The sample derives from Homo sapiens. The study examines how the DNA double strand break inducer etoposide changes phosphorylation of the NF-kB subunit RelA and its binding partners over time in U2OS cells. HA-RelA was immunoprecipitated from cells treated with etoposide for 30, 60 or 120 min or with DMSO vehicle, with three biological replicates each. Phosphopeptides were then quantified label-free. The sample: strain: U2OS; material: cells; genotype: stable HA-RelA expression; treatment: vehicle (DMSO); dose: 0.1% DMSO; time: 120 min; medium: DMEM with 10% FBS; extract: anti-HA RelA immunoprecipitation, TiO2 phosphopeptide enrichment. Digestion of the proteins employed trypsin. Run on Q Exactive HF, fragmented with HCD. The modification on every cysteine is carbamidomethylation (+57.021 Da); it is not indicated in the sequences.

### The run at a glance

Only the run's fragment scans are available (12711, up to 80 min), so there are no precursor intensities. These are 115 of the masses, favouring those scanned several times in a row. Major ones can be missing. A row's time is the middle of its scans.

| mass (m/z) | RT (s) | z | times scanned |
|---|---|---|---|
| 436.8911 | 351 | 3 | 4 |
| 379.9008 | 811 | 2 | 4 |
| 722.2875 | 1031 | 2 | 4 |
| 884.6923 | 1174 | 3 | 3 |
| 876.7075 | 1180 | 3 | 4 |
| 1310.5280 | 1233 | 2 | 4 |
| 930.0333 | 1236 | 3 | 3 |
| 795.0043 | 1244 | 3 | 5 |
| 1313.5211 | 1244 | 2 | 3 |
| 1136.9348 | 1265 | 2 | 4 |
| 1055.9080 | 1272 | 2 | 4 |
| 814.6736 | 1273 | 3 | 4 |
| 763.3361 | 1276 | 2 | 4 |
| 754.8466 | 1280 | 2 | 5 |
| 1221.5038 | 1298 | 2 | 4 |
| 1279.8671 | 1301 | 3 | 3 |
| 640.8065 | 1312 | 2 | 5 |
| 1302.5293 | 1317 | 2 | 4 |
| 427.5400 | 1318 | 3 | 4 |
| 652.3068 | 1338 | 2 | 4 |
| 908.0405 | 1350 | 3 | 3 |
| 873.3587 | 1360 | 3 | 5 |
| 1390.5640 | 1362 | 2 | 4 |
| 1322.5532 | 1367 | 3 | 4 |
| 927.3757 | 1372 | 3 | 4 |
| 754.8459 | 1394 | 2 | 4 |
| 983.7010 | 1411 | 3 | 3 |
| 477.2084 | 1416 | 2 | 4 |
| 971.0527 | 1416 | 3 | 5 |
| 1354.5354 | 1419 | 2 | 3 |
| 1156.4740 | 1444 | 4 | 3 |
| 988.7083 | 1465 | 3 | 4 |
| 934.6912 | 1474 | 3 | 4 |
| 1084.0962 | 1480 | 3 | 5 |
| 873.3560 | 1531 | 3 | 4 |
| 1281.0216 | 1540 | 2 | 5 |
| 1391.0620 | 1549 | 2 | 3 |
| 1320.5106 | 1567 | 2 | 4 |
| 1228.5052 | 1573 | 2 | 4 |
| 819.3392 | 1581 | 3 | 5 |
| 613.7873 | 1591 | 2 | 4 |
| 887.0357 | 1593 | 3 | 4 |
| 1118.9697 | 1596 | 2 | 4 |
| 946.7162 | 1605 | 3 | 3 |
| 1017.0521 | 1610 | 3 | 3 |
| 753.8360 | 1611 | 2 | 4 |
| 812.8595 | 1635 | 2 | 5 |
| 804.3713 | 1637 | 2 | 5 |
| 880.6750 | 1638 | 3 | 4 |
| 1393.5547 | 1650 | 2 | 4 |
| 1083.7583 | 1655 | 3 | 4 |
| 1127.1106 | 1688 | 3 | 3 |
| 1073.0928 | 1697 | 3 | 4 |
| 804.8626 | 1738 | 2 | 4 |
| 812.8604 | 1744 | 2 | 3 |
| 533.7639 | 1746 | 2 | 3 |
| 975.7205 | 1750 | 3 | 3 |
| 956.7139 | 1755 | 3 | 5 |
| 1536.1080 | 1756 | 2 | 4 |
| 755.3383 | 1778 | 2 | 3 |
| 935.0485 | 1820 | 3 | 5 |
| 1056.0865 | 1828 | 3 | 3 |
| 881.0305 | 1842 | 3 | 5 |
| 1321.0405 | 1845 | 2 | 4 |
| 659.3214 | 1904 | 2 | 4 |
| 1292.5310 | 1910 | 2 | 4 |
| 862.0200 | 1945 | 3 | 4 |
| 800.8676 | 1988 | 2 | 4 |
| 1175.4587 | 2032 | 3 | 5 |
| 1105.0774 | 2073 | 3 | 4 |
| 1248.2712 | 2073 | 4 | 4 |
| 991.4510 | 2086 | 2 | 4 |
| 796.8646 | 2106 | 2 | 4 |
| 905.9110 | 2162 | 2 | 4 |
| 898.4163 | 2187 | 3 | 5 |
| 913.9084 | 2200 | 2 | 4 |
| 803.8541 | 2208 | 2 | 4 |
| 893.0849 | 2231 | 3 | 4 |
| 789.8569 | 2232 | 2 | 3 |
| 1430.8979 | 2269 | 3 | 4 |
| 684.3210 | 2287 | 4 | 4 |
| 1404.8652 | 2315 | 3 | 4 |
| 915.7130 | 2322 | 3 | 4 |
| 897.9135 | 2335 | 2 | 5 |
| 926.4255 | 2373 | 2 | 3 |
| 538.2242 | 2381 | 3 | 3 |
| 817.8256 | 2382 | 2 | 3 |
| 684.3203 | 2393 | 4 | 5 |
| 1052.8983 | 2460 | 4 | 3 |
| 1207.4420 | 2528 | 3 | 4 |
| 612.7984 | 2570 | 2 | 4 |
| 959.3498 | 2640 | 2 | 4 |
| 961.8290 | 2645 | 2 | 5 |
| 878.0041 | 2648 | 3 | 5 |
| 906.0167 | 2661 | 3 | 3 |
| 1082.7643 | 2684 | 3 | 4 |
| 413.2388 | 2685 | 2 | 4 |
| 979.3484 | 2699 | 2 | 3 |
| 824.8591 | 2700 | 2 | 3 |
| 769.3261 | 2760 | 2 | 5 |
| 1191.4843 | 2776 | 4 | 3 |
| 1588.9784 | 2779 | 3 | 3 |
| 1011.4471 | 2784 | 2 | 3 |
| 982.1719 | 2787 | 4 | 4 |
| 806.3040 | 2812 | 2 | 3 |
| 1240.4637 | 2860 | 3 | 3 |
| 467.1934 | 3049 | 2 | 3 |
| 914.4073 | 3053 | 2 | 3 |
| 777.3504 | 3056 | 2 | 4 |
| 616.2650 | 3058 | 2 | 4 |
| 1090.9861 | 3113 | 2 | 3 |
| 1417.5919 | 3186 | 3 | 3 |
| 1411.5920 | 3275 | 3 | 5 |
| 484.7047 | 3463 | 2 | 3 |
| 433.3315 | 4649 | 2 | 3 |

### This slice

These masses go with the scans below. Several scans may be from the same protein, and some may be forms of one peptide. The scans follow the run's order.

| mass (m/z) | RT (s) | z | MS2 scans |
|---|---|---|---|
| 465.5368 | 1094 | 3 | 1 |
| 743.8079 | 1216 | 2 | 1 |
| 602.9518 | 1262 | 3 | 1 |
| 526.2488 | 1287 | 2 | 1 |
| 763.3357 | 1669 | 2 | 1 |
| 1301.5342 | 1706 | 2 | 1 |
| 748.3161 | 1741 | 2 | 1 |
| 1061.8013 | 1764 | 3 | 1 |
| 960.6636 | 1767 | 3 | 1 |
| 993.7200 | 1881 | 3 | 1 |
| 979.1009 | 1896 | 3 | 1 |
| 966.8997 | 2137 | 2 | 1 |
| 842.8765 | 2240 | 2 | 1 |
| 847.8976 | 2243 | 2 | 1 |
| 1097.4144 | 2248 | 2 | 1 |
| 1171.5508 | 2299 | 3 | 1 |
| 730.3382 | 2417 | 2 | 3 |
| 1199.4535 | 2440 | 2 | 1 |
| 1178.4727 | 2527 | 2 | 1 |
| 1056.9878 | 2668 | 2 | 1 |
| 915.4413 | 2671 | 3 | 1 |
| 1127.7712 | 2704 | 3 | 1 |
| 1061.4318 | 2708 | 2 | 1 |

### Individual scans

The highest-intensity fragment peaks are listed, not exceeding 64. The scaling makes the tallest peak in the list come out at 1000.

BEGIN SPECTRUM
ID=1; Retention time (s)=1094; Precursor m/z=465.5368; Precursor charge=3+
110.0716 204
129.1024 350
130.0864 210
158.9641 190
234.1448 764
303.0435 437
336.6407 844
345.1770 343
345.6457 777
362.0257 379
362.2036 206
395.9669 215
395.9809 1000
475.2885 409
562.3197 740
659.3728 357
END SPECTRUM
Fragment assignments: imm(H) (110.0716), y1-H2O (129.1024), y1-NH3 (130.0864), y2 (234.1448), y3-NH3 (345.1770), y3 (362.2036), y4 (475.2885), y5 (562.3197), y6 (659.3728)
Match: QSHSES[Phospho]PSLQSK (0.65); or QSHS[Phospho]ESPSLQSK (0.15); or QS[Phospho]HSESPSLQSK (0.10)
Protein: Serine/arginine repetitive matrix protein 2 (SRRM2, Q9UQ35)

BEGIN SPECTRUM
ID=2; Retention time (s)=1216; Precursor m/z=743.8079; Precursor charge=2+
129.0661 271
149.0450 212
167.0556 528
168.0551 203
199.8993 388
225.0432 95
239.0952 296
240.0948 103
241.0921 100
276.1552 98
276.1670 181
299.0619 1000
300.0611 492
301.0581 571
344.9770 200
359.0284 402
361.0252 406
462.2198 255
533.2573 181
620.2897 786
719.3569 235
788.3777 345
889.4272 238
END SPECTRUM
Fragment assignments: b2 (129.0661), y2 (276.1552), y4 (462.2198), y5 (533.2573), y6 (620.2897), y7 (719.3569), y8-H3PO4 (788.3777), y9-H3PO4 (889.4272)
Match: GAAGENTS[Phospho]VSAGEEK (0.90); or GAAGENT[Phospho]SVSAGEEK (0.05)
Protein: Testis-specific Y-encoded-like protein 5 (TSPYL5, Q86VY4)

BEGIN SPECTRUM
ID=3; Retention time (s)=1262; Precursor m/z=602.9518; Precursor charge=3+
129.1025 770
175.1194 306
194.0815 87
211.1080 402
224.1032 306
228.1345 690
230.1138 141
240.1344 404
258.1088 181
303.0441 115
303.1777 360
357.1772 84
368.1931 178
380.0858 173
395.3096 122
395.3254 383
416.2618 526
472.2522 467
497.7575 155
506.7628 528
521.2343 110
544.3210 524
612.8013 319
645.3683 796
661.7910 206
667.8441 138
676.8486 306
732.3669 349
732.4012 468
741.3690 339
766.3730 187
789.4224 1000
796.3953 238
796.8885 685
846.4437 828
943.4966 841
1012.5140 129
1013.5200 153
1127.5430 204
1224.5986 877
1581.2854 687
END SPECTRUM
Fragment assignments: y1 (175.1194), b2-NH3 (211.1080), b2 (228.1345), internal TQ (230.1138), internal QE (258.1088), y2 (303.1777), b3 (357.1772), internal PDS[Phospho] (380.0858), y3 (416.2618), y9^2+ (472.2522), y10-H3PO4^2+ (506.7628), y4 (544.3210), y12-H3PO4^2+ (612.8013), y5 (645.3683), y12^2+ (661.7910), y13-H3PO4^2+ (676.8486), y6 (732.4012), y14-H3PO4^2+ (741.3690), b7-H3PO4 (766.3730), y7 (789.4224), y8 (846.4437), y9 (943.4966), y10-H3PO4 (1012.5140), y10-H3PO4 M+1 (1013.5200), y11-H3PO4 (1127.5430), y12-H3PO4 (1224.5986)
Match: VQEKPDS[Phospho]PGGSTQIQR (0.99)
Protein: Unconventional myosin-IXb (MYO9B, Q13459)

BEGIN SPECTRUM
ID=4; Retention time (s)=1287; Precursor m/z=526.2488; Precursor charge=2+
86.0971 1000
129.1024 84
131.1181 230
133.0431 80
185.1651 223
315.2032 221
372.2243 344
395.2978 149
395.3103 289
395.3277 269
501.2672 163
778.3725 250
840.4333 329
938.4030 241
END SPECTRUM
Fragment assignments: imm(L/I) (86.0971), y1-H2O (129.1024), imm(C(cam)) (133.0431), y3 (315.2032), y4 (372.2243), y5 (501.2672), y7 (778.3725), y8 (938.4030)
Match: ICNYEGPAK (0.99)
Protein: Nuclear factor NF-kappa-B p100 subunit (NFKB2, Q00653)

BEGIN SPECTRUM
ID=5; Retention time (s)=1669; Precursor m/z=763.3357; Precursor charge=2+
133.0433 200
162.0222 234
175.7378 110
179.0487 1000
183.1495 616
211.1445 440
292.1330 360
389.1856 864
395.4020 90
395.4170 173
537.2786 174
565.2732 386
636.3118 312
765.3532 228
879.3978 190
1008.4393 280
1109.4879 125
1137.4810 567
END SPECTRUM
Fragment assignments: imm(C(cam)) (133.0433), y1 (179.0487), internal PL-CO (183.1495), internal PL (211.1445), y2 (292.1330), y3 (389.1856), a6 (537.2786), b6 (565.2732), b7 (636.3118), b8 (765.3532), b9 (879.3978), b10 (1008.4393), a11 (1109.4879), b11 (1137.4810)
Match: AGADIHAENEEPLC (0.99)
Protein: Nuclear factor NF-kappa-B p100 subunit (NFKB2, Q00653)

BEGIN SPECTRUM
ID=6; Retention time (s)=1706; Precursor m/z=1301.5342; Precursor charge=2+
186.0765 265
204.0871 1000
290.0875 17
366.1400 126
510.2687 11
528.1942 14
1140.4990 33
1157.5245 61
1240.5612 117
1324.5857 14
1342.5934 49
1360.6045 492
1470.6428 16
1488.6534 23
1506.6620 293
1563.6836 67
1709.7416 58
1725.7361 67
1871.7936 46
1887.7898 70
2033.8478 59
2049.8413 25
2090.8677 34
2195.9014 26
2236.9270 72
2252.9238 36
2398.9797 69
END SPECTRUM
Fragment assignments: -
Match: unassigned

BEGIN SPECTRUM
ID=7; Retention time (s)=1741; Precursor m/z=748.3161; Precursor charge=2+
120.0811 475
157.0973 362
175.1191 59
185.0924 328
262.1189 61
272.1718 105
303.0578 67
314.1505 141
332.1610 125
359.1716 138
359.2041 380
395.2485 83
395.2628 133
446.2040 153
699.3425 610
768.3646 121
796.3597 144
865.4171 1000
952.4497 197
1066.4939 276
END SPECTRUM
Fragment assignments: imm(F) (120.0811), a2 (157.0973), y1 (175.1191), b2 (185.0924), internal FN (262.1189), y2 (272.1718), b3-H2O (314.1505), b3 (332.1610), internal PFN (359.1716), y3 (359.2041), b4 (446.2040), y6 (699.3425), y7-H3PO4 (768.3646), b8-H3PO4 (796.3597), y8-H3PO4 (865.4171), y9-H3PO4 (952.4497), y10-H3PO4 (1066.4939)
Match: SPFNSPS[Phospho]PQDSPR (0.99)
Protein: Nuclear factor 1 C-type (NFIC, P08651)

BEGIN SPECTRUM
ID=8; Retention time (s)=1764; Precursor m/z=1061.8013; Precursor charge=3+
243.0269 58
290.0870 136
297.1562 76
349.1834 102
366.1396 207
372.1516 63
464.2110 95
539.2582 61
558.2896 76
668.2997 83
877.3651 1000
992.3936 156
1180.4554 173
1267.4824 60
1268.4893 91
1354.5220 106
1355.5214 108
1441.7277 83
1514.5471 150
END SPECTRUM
Fragment assignments: internal PAQ (297.1562), y3 (349.1834), internal NQE (372.1516), y4 (464.2110), internal PAQNQ (539.2582), b5 (558.2896), internal PAQNQE (668.2997), y8 (877.3651), y9 (992.3936), y11 (1180.4554), y12 (1267.4824), y12 M+1 (1268.4893), y13 (1354.5220), y13 M+1 (1355.5214), y14 (1514.5471)
Match: LTSQQTVEPAQNQEICSSGMDPNSDDSSR as its M+2 isotope (0.85)
Protein: Shugoshin 1 (SGO1, Q5FBB7)

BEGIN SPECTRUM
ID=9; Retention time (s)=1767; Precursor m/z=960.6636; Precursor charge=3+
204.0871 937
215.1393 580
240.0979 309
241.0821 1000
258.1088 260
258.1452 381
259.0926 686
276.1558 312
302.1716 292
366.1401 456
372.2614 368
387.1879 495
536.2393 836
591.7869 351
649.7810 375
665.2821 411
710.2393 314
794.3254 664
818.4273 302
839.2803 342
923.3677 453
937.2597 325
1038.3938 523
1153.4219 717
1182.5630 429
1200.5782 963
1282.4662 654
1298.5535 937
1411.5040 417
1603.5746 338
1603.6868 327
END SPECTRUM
Fragment assignments: y2-H2O (258.1452), y2 (276.1558), y3-H2O (387.1879), y4 (536.2393), y5 (665.2821), y6 (794.3254), y7 (923.3677), b8-NH3 (937.2597), y8 (1038.3938), y9 (1153.4219), y10 (1282.4662), y11 (1411.5040)
Match: QDNDT[Phospho]GNEEQEEEEDDEEEMEEK (0.90)
Protein: Probable ATP-dependent RNA helicase DDX10 (DDX10, Q13206)

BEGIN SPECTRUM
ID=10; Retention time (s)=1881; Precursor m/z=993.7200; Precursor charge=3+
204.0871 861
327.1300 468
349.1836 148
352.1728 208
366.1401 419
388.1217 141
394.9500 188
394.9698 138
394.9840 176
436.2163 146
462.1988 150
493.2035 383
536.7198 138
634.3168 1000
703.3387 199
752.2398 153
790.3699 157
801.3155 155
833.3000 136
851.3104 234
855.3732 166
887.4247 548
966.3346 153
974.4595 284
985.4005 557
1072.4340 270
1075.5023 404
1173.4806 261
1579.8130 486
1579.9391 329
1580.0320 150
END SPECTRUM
Fragment assignments: internal PGGD (327.1300), y3 (349.1836), y7-H3PO4^2+ (352.1728), y4 (436.2163), y9^2+ (493.2035), y10^2+ (536.7198), y6 (634.3168), y7-H3PO4 (703.3387), b7 (752.2398), y8-H3PO4 (790.3699), y7 (801.3155), b8-H2O (833.3000), b8 (851.3104), y9-H3PO4 (887.4247), b9 (966.3346), y10-H3PO4 (974.4595), y9 (985.4005), y10 (1072.4340), y11-H3PO4 (1075.5023), y11 (1173.4806)
Match: SGSM[Oxidation]EEDVDTSPGGDYYTSPSS[Phospho]PTSSSR (0.90)
Protein: Nuclear factor 1 C-type (NFIC, P08651)

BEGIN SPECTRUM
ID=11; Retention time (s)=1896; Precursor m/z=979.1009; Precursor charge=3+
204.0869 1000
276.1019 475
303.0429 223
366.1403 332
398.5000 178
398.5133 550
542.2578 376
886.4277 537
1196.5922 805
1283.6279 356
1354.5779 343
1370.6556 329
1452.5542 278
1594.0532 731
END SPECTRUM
Fragment assignments: b6 (542.2578), y8 (886.4277), y11 (1196.5922), y12 (1283.6279), b14-H3PO4 (1354.5779), y13 (1370.6556), b14 (1452.5542)
Match: TPTGNAPS[Phospho]SESDIDISSPNVSHDESIAK (0.20); or TPTGNAPSS[Phospho]ESDIDISSPNVSHDESIAK (0.20); or TPTGNAPSSES[Phospho]DIDISSPNVSHDESIAK (0.20)
Protein: Histone acetyltransferase KAT7 (KAT7, O95251), if the peptide is right

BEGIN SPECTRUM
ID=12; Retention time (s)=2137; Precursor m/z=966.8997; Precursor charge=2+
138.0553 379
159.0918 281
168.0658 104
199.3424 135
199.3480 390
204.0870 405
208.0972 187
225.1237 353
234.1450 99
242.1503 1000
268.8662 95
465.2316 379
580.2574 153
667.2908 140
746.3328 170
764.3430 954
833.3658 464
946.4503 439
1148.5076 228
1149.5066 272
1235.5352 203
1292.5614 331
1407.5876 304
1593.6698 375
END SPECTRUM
Fragment assignments: imm(W) (159.0918), b2-NH3 (225.1237), y2 (234.1450), b2 (242.1503), y5 (465.2316), y6 (580.2574), y7 (667.2908), y8-H2O (746.3328), y8 (764.3430), y9-H3PO4 (833.3658), y10-H3PO4 (946.4503), y12-H3PO4 (1148.5076), y12-H3PO4 M+1 (1149.5066), y13-H3PO4 (1235.5352), y14-H3PO4 (1292.5614), y15-H3PO4 (1407.5876), y16-H3PO4 (1593.6698)
Match: LQWDGSSDLS[Phospho]PSDSGSSK (0.99)
Protein: Ataxin-7-like protein 3 (ATXN7L3, Q14CW9)

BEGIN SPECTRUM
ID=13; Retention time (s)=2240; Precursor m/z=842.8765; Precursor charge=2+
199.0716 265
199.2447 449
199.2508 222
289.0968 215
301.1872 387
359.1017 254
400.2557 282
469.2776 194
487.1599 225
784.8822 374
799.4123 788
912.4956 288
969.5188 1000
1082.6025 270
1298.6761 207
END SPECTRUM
Fragment assignments: b2 (289.0968), y3 (301.1872), b3-NH3 (359.1017), y4 (400.2557), y5-H3PO4 (469.2776), b4-H2O (487.1599), y8-H3PO4 (799.4123), y9-H3PO4 (912.4956), y10-H3PO4 (969.5188), y11-H3PO4 (1082.6025), y13-H3PO4 (1298.6761)
Match: QCSELGICAVS[Phospho]VGPK (0.99)
Protein: Nuclear factor NF-kappa-B p100 subunit (NFKB2, Q00653)

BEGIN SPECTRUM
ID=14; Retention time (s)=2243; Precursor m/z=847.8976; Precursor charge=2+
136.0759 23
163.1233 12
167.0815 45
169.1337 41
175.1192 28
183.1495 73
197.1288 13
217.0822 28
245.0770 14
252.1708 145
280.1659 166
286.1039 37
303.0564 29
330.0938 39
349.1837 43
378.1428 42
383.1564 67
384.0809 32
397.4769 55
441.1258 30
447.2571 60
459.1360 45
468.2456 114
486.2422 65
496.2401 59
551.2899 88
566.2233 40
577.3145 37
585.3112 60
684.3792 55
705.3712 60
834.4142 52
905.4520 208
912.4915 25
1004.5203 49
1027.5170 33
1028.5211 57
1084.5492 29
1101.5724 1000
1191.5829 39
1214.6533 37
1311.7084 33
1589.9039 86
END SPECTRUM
Fragment assignments: internal PV-CO (169.1337), y1 (175.1192), internal PV (197.1288), b2 (217.0822), b3-H3PO4 (286.1039), internal S[Phospho]PI (378.1428), b4-H3PO4 (383.1564), b3 (384.0809), b5-H3PO4 (496.2401), y10^2+ (551.2899), y5 (577.3145), y6 (705.3712), y7 (834.4142), y8 (905.4520), y9 (1004.5203), y10-NH3 (1084.5492), y10 (1101.5724), y11 (1214.6533), y12 (1311.7084)
Match: SES[Phospho]PIPVAEQGTLMR (0.95)
Protein: Zinc finger BED domain-containing protein 6 (ZBED6, P86452)

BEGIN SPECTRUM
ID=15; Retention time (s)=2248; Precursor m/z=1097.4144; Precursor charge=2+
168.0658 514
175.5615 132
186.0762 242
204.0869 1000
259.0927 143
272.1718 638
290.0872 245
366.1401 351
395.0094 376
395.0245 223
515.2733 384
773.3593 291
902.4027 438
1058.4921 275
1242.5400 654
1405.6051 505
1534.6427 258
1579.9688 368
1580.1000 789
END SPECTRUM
Fragment assignments: internal EE (259.0927), y2 (272.1718), y4 (515.2733), y6 (773.3593), y7 (902.4027), y9 (1058.4921), y11-H3PO4 (1242.5400), y12-H3PO4 (1405.6051), y13-H3PO4 (1534.6427)
Match: ESSEEEYDS[Phospho]GVEEEGWPR (0.90)
Protein: ATP-dependent clpX-like chaperone, mitochondrial (CLPX, O76031)

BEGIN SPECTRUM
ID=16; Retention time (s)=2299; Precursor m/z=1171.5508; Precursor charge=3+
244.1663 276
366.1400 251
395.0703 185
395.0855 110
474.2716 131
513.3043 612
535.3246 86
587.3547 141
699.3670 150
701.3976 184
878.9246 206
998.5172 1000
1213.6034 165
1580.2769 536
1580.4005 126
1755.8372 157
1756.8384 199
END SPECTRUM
Fragment assignments: y2 (244.1663), y5 (513.3043), internal PPLLN (535.3246), y7 (699.3670), y10 (998.5172), y12 (1213.6034), y17 (1755.8372), y17 M+1 (1756.8384)
Match: SQEELS[Phospho]PSPPLLNPSTPQSTESQPTTGEPATPK (0.25); or SQEELSPS[Phospho]PPLLNPSTPQSTESQPTTGEPATPK (0.20); or S[Phospho]QEELSPSPPLLNPSTPQSTESQPTTGEPATPK (0.05)
Protein: MSL complex subunit 3 (MSL3, Q8N5Y2), if the peptide is right

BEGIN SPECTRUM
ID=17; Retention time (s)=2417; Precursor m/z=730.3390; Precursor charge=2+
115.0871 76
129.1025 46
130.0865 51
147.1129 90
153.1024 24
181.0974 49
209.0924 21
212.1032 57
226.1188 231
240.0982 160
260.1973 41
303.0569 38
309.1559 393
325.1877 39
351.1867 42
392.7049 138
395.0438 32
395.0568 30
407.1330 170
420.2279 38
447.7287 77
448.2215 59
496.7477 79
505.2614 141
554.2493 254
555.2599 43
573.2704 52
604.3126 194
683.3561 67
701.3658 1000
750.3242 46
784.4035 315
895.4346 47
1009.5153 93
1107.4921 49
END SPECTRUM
Fragment assignments: y1-H2O (129.1025), y1-NH3 (130.0865), y1 (147.1129), a2 (212.1032), internal PQ (226.1188), b2 (240.0982), y2 (260.1973), a3 (325.1877), y6^2+ (351.1867), y7-H3PO4^2+ (392.7049), internal PQT[Phospho] (407.1330), y3 (420.2279), y9-H3PO4^2+ (505.2614), y9^2+ (554.2493), internal PPSCL (555.2599), y5 (604.3126), y6-H2O (683.3561), y6 (701.3658), y7-H3PO4 (784.4035), y9-H3PO4 (1009.5153), y9 (1107.4921)
Match: [Gln->pyro-Glu]-QQLPQT[Phospho]PPSCLK (0.99)
Protein: pre-rRNA 2'-O-ribose RNA methyltransferase FTSJ3 (FTSJ3, Q8IY81)

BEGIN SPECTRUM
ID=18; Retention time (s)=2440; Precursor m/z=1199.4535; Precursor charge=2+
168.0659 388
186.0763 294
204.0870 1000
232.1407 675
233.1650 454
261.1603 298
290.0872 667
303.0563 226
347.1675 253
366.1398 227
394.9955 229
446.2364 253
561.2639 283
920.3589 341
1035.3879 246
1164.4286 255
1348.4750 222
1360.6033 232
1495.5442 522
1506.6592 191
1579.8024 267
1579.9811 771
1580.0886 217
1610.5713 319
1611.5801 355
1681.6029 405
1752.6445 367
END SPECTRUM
Fragment assignments: y2 (232.1407), a2 (233.1650), b2 (261.1603), y3 (347.1675), y4 (446.2364), y5 (561.2639), y8 (920.3589), y9 (1035.3879), y10 (1164.4286), y12-H3PO4 (1348.4750), y13-H3PO4 (1495.5442), y14-H3PO4 (1610.5713), y14-H3PO4 M+1 (1611.5801), y15-H3PO4 (1681.6029), y16-H3PO4 (1752.6445)
Match: FLESAAADFS[Phospho]DEDEDDDVDGR (0.99)
Protein: Striatin (STRN, O43815)

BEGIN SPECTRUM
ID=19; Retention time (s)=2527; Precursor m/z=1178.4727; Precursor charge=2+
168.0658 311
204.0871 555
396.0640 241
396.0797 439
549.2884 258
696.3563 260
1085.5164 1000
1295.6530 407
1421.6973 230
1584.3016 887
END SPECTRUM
Fragment assignments: y5 (549.2884), y6 (696.3563), y9 (1085.5164), y11 (1295.6530), y13-H3PO4 (1421.6973)
Match: TEDTDCDGS[Phospho]PLPEYFTEATK (0.85)
Protein: Tyrosine-protein phosphatase non-receptor type 13 (PTPN13, Q12923)

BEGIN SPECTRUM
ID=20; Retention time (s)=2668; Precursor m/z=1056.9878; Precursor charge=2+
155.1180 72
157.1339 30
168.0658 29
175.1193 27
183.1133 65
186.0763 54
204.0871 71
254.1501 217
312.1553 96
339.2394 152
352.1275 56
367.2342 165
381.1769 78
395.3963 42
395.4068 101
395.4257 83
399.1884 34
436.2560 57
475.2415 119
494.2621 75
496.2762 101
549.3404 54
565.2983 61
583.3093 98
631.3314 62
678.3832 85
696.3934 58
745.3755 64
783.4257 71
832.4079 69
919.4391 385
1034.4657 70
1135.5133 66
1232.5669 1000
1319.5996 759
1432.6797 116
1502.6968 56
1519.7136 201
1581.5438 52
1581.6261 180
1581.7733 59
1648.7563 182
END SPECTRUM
Fragment assignments: a2 (157.1339), y1 (175.1193), b3-H3PO4 (254.1501), b3 (352.1275), b4-H3PO4 (367.2342), y3 (475.2415), b5-H3PO4 (496.2762), b6-H3PO4 (583.3093), y5 (631.3314), b7-H3PO4 (696.3934), y6 (745.3755), b8-H3PO4 (783.4257), y7 (832.4079), y8 (919.4391), y9 (1034.4657), y10 (1135.5133), y11 (1232.5669), y12 (1319.5996), y13 (1432.6797), y14-NH3 (1502.6968), y14 (1519.7136), y15 (1648.7563)
Match: ALS[Phospho]IESLSPTDSSNGVNWR (0.99)
Protein: StAR-related lipid transfer protein 13 (STARD13, Q9Y3M8)

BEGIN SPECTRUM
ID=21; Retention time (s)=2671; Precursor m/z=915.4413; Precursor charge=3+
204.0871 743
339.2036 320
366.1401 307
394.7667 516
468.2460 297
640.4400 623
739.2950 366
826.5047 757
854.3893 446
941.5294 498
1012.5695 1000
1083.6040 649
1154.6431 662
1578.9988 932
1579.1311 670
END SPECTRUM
Fragment assignments: b4 (339.2036), b5 (468.2460), y6 (640.4400), y8 (826.5047), b9 (854.3893), y9 (941.5294), y10 (1012.5695), y11 (1083.6040), y12 (1154.6431)
Match: APAVEADAESS[Phospho]PSQGLAAADGEGPLLLK (0.60); or APAVEADAESSPS[Phospho]QGLAAADGEGPLLLK (0.20); or APAVEADAES[Phospho]SPSQGLAAADGEGPLLLK (0.05)
Protein: DDB1- and CUL4-associated factor 12-like protein 1 (DCAF12L1, Q5VU92)

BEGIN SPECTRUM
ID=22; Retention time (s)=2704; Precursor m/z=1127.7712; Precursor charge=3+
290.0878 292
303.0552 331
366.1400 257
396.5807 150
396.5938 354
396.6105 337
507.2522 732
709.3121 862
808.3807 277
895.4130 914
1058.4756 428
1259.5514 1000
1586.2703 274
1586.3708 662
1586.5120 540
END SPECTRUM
Fragment assignments: y5 (507.2522), y7 (709.3121), y8 (808.3807), y9 (895.4130), y10 (1058.4756), y12 (1259.5514)
Match: SSS[Phospho]EDDDLDVESDFDDASINSYSVSDGSTSR (0.15); or SS[Phospho]SEDDDLDVESDFDDASINSYSVSDGSTSR (0.15); or S[Phospho]SSEDDDLDVESDFDDASINSYSVSDGSTSR (0.15); or SSSEDDDLDVES[Phospho]DFDDASINSYSVSDGSTSR (0.10)
Protein: Chromodomain-helicase-DNA-binding protein 4 (CHD4, Q14839), if the peptide is right

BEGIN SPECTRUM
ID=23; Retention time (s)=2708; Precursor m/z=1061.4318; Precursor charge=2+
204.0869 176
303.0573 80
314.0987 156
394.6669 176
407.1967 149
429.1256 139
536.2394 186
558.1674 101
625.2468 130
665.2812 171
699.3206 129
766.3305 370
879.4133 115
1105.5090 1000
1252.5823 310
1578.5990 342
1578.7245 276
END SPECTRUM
Fragment assignments: y3 (407.1967), y4 (536.2394), y5 (665.2812), internal PEITEE (699.3206), y6 (766.3305), y7 (879.4133), y9 (1105.5090), y10 (1252.5823)
Match: LTDS[Phospho]EDEFPEITEEMEK (0.65); or LT[Phospho]DSEDEFPEITEEMEK (0.25)
Protein: Sentrin-specific protease 1 (SENP1, Q9P0U3)

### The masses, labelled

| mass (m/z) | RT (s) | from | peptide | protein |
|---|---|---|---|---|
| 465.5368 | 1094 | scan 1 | QSHSES[Phospho]PSLQSK (site uncertain) | SRRM2 |
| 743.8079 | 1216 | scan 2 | GAAGENTS[Phospho]VSAGEEK (site uncertain) | TSPYL5 |
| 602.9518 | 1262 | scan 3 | VQEKPDS[Phospho]PGGSTQIQR | MYO9B |
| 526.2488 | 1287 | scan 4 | ICNYEGPAK | NFKB2 |
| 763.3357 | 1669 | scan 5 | AGADIHAENEEPLC | NFKB2 |
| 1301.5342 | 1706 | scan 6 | unknown | - |
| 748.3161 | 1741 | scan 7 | SPFNSPS[Phospho]PQDSPR | NFIC |
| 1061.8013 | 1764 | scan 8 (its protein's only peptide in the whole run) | LTSQQTVEPAQNQEICSSGMDPNSDDSSR as its M+2 isotope | SGO1 (rests on one peptide) |
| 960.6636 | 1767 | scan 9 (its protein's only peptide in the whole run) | QDNDT[Phospho]GNEEQEEEEDDEEEMEEK | DDX10 (rests on one peptide) |
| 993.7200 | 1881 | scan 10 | SGSM[Oxidation]EEDVDTSPGGDYYTSPSS[Phospho]PTSSSR | NFIC |
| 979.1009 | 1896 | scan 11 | TPTGNAPS[Phospho]SESDIDISSPNVSHDESIAK (only a guess) | KAT7, if the peptide is right |
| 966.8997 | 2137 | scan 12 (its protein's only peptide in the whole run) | LQWDGSSDLS[Phospho]PSDSGSSK | ATXN7L3 (rests on one peptide) |
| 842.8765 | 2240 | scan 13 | QCSELGICAVS[Phospho]VGPK | NFKB2 |
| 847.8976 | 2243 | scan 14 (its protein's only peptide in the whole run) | SES[Phospho]PIPVAEQGTLMR | ZBED6 (rests on one peptide) |
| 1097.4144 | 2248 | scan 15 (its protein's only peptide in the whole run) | ESSEEEYDS[Phospho]GVEEEGWPR | CLPX (rests on one peptide) |
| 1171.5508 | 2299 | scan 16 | SQEELS[Phospho]PSPPLLNPSTPQSTESQPTTGEPATPK (only a guess) | MSL3, if the peptide is right |
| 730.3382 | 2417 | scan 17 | [Gln->pyro-Glu]-QQLPQT[Phospho]PPSCLK | FTSJ3 |
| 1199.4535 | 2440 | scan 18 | FLESAAADFS[Phospho]DEDEDDDVDGR | STRN |
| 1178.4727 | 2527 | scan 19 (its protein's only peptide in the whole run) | TEDTDCDGS[Phospho]PLPEYFTEATK | PTPN13 (rests on one peptide) |
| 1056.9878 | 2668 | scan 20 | ALS[Phospho]IESLSPTDSSNGVNWR | STARD13 |
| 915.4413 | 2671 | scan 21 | APAVEADAESS[Phospho]PSQGLAAADGEGPLLLK (site uncertain) | DCAF12L1 |
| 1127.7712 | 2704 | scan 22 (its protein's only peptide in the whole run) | SSS[Phospho]EDDDLDVESDFDDASINSYSVSDGSTSR (only a guess) | CHD4, if the peptide is right (rests on one peptide) |
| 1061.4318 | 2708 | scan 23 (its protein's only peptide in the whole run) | LTDS[Phospho]EDEFPEITEEMEK (site uncertain) | SENP1 (rests on one peptide) |

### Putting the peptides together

- Scans 4, 5 and 13: 3 peptides of Nuclear factor NF-kappa-B p100 subunit (NFKB2, Q00653). These scans cover residues 82-90, 113-127 and 690-703 of its 900 residues.
- Scans 7 and 10: 2 peptides of Nuclear factor 1 C-type (NFIC, P08651). These scans cover residues 284-311 and 333-345 of its 508 residues.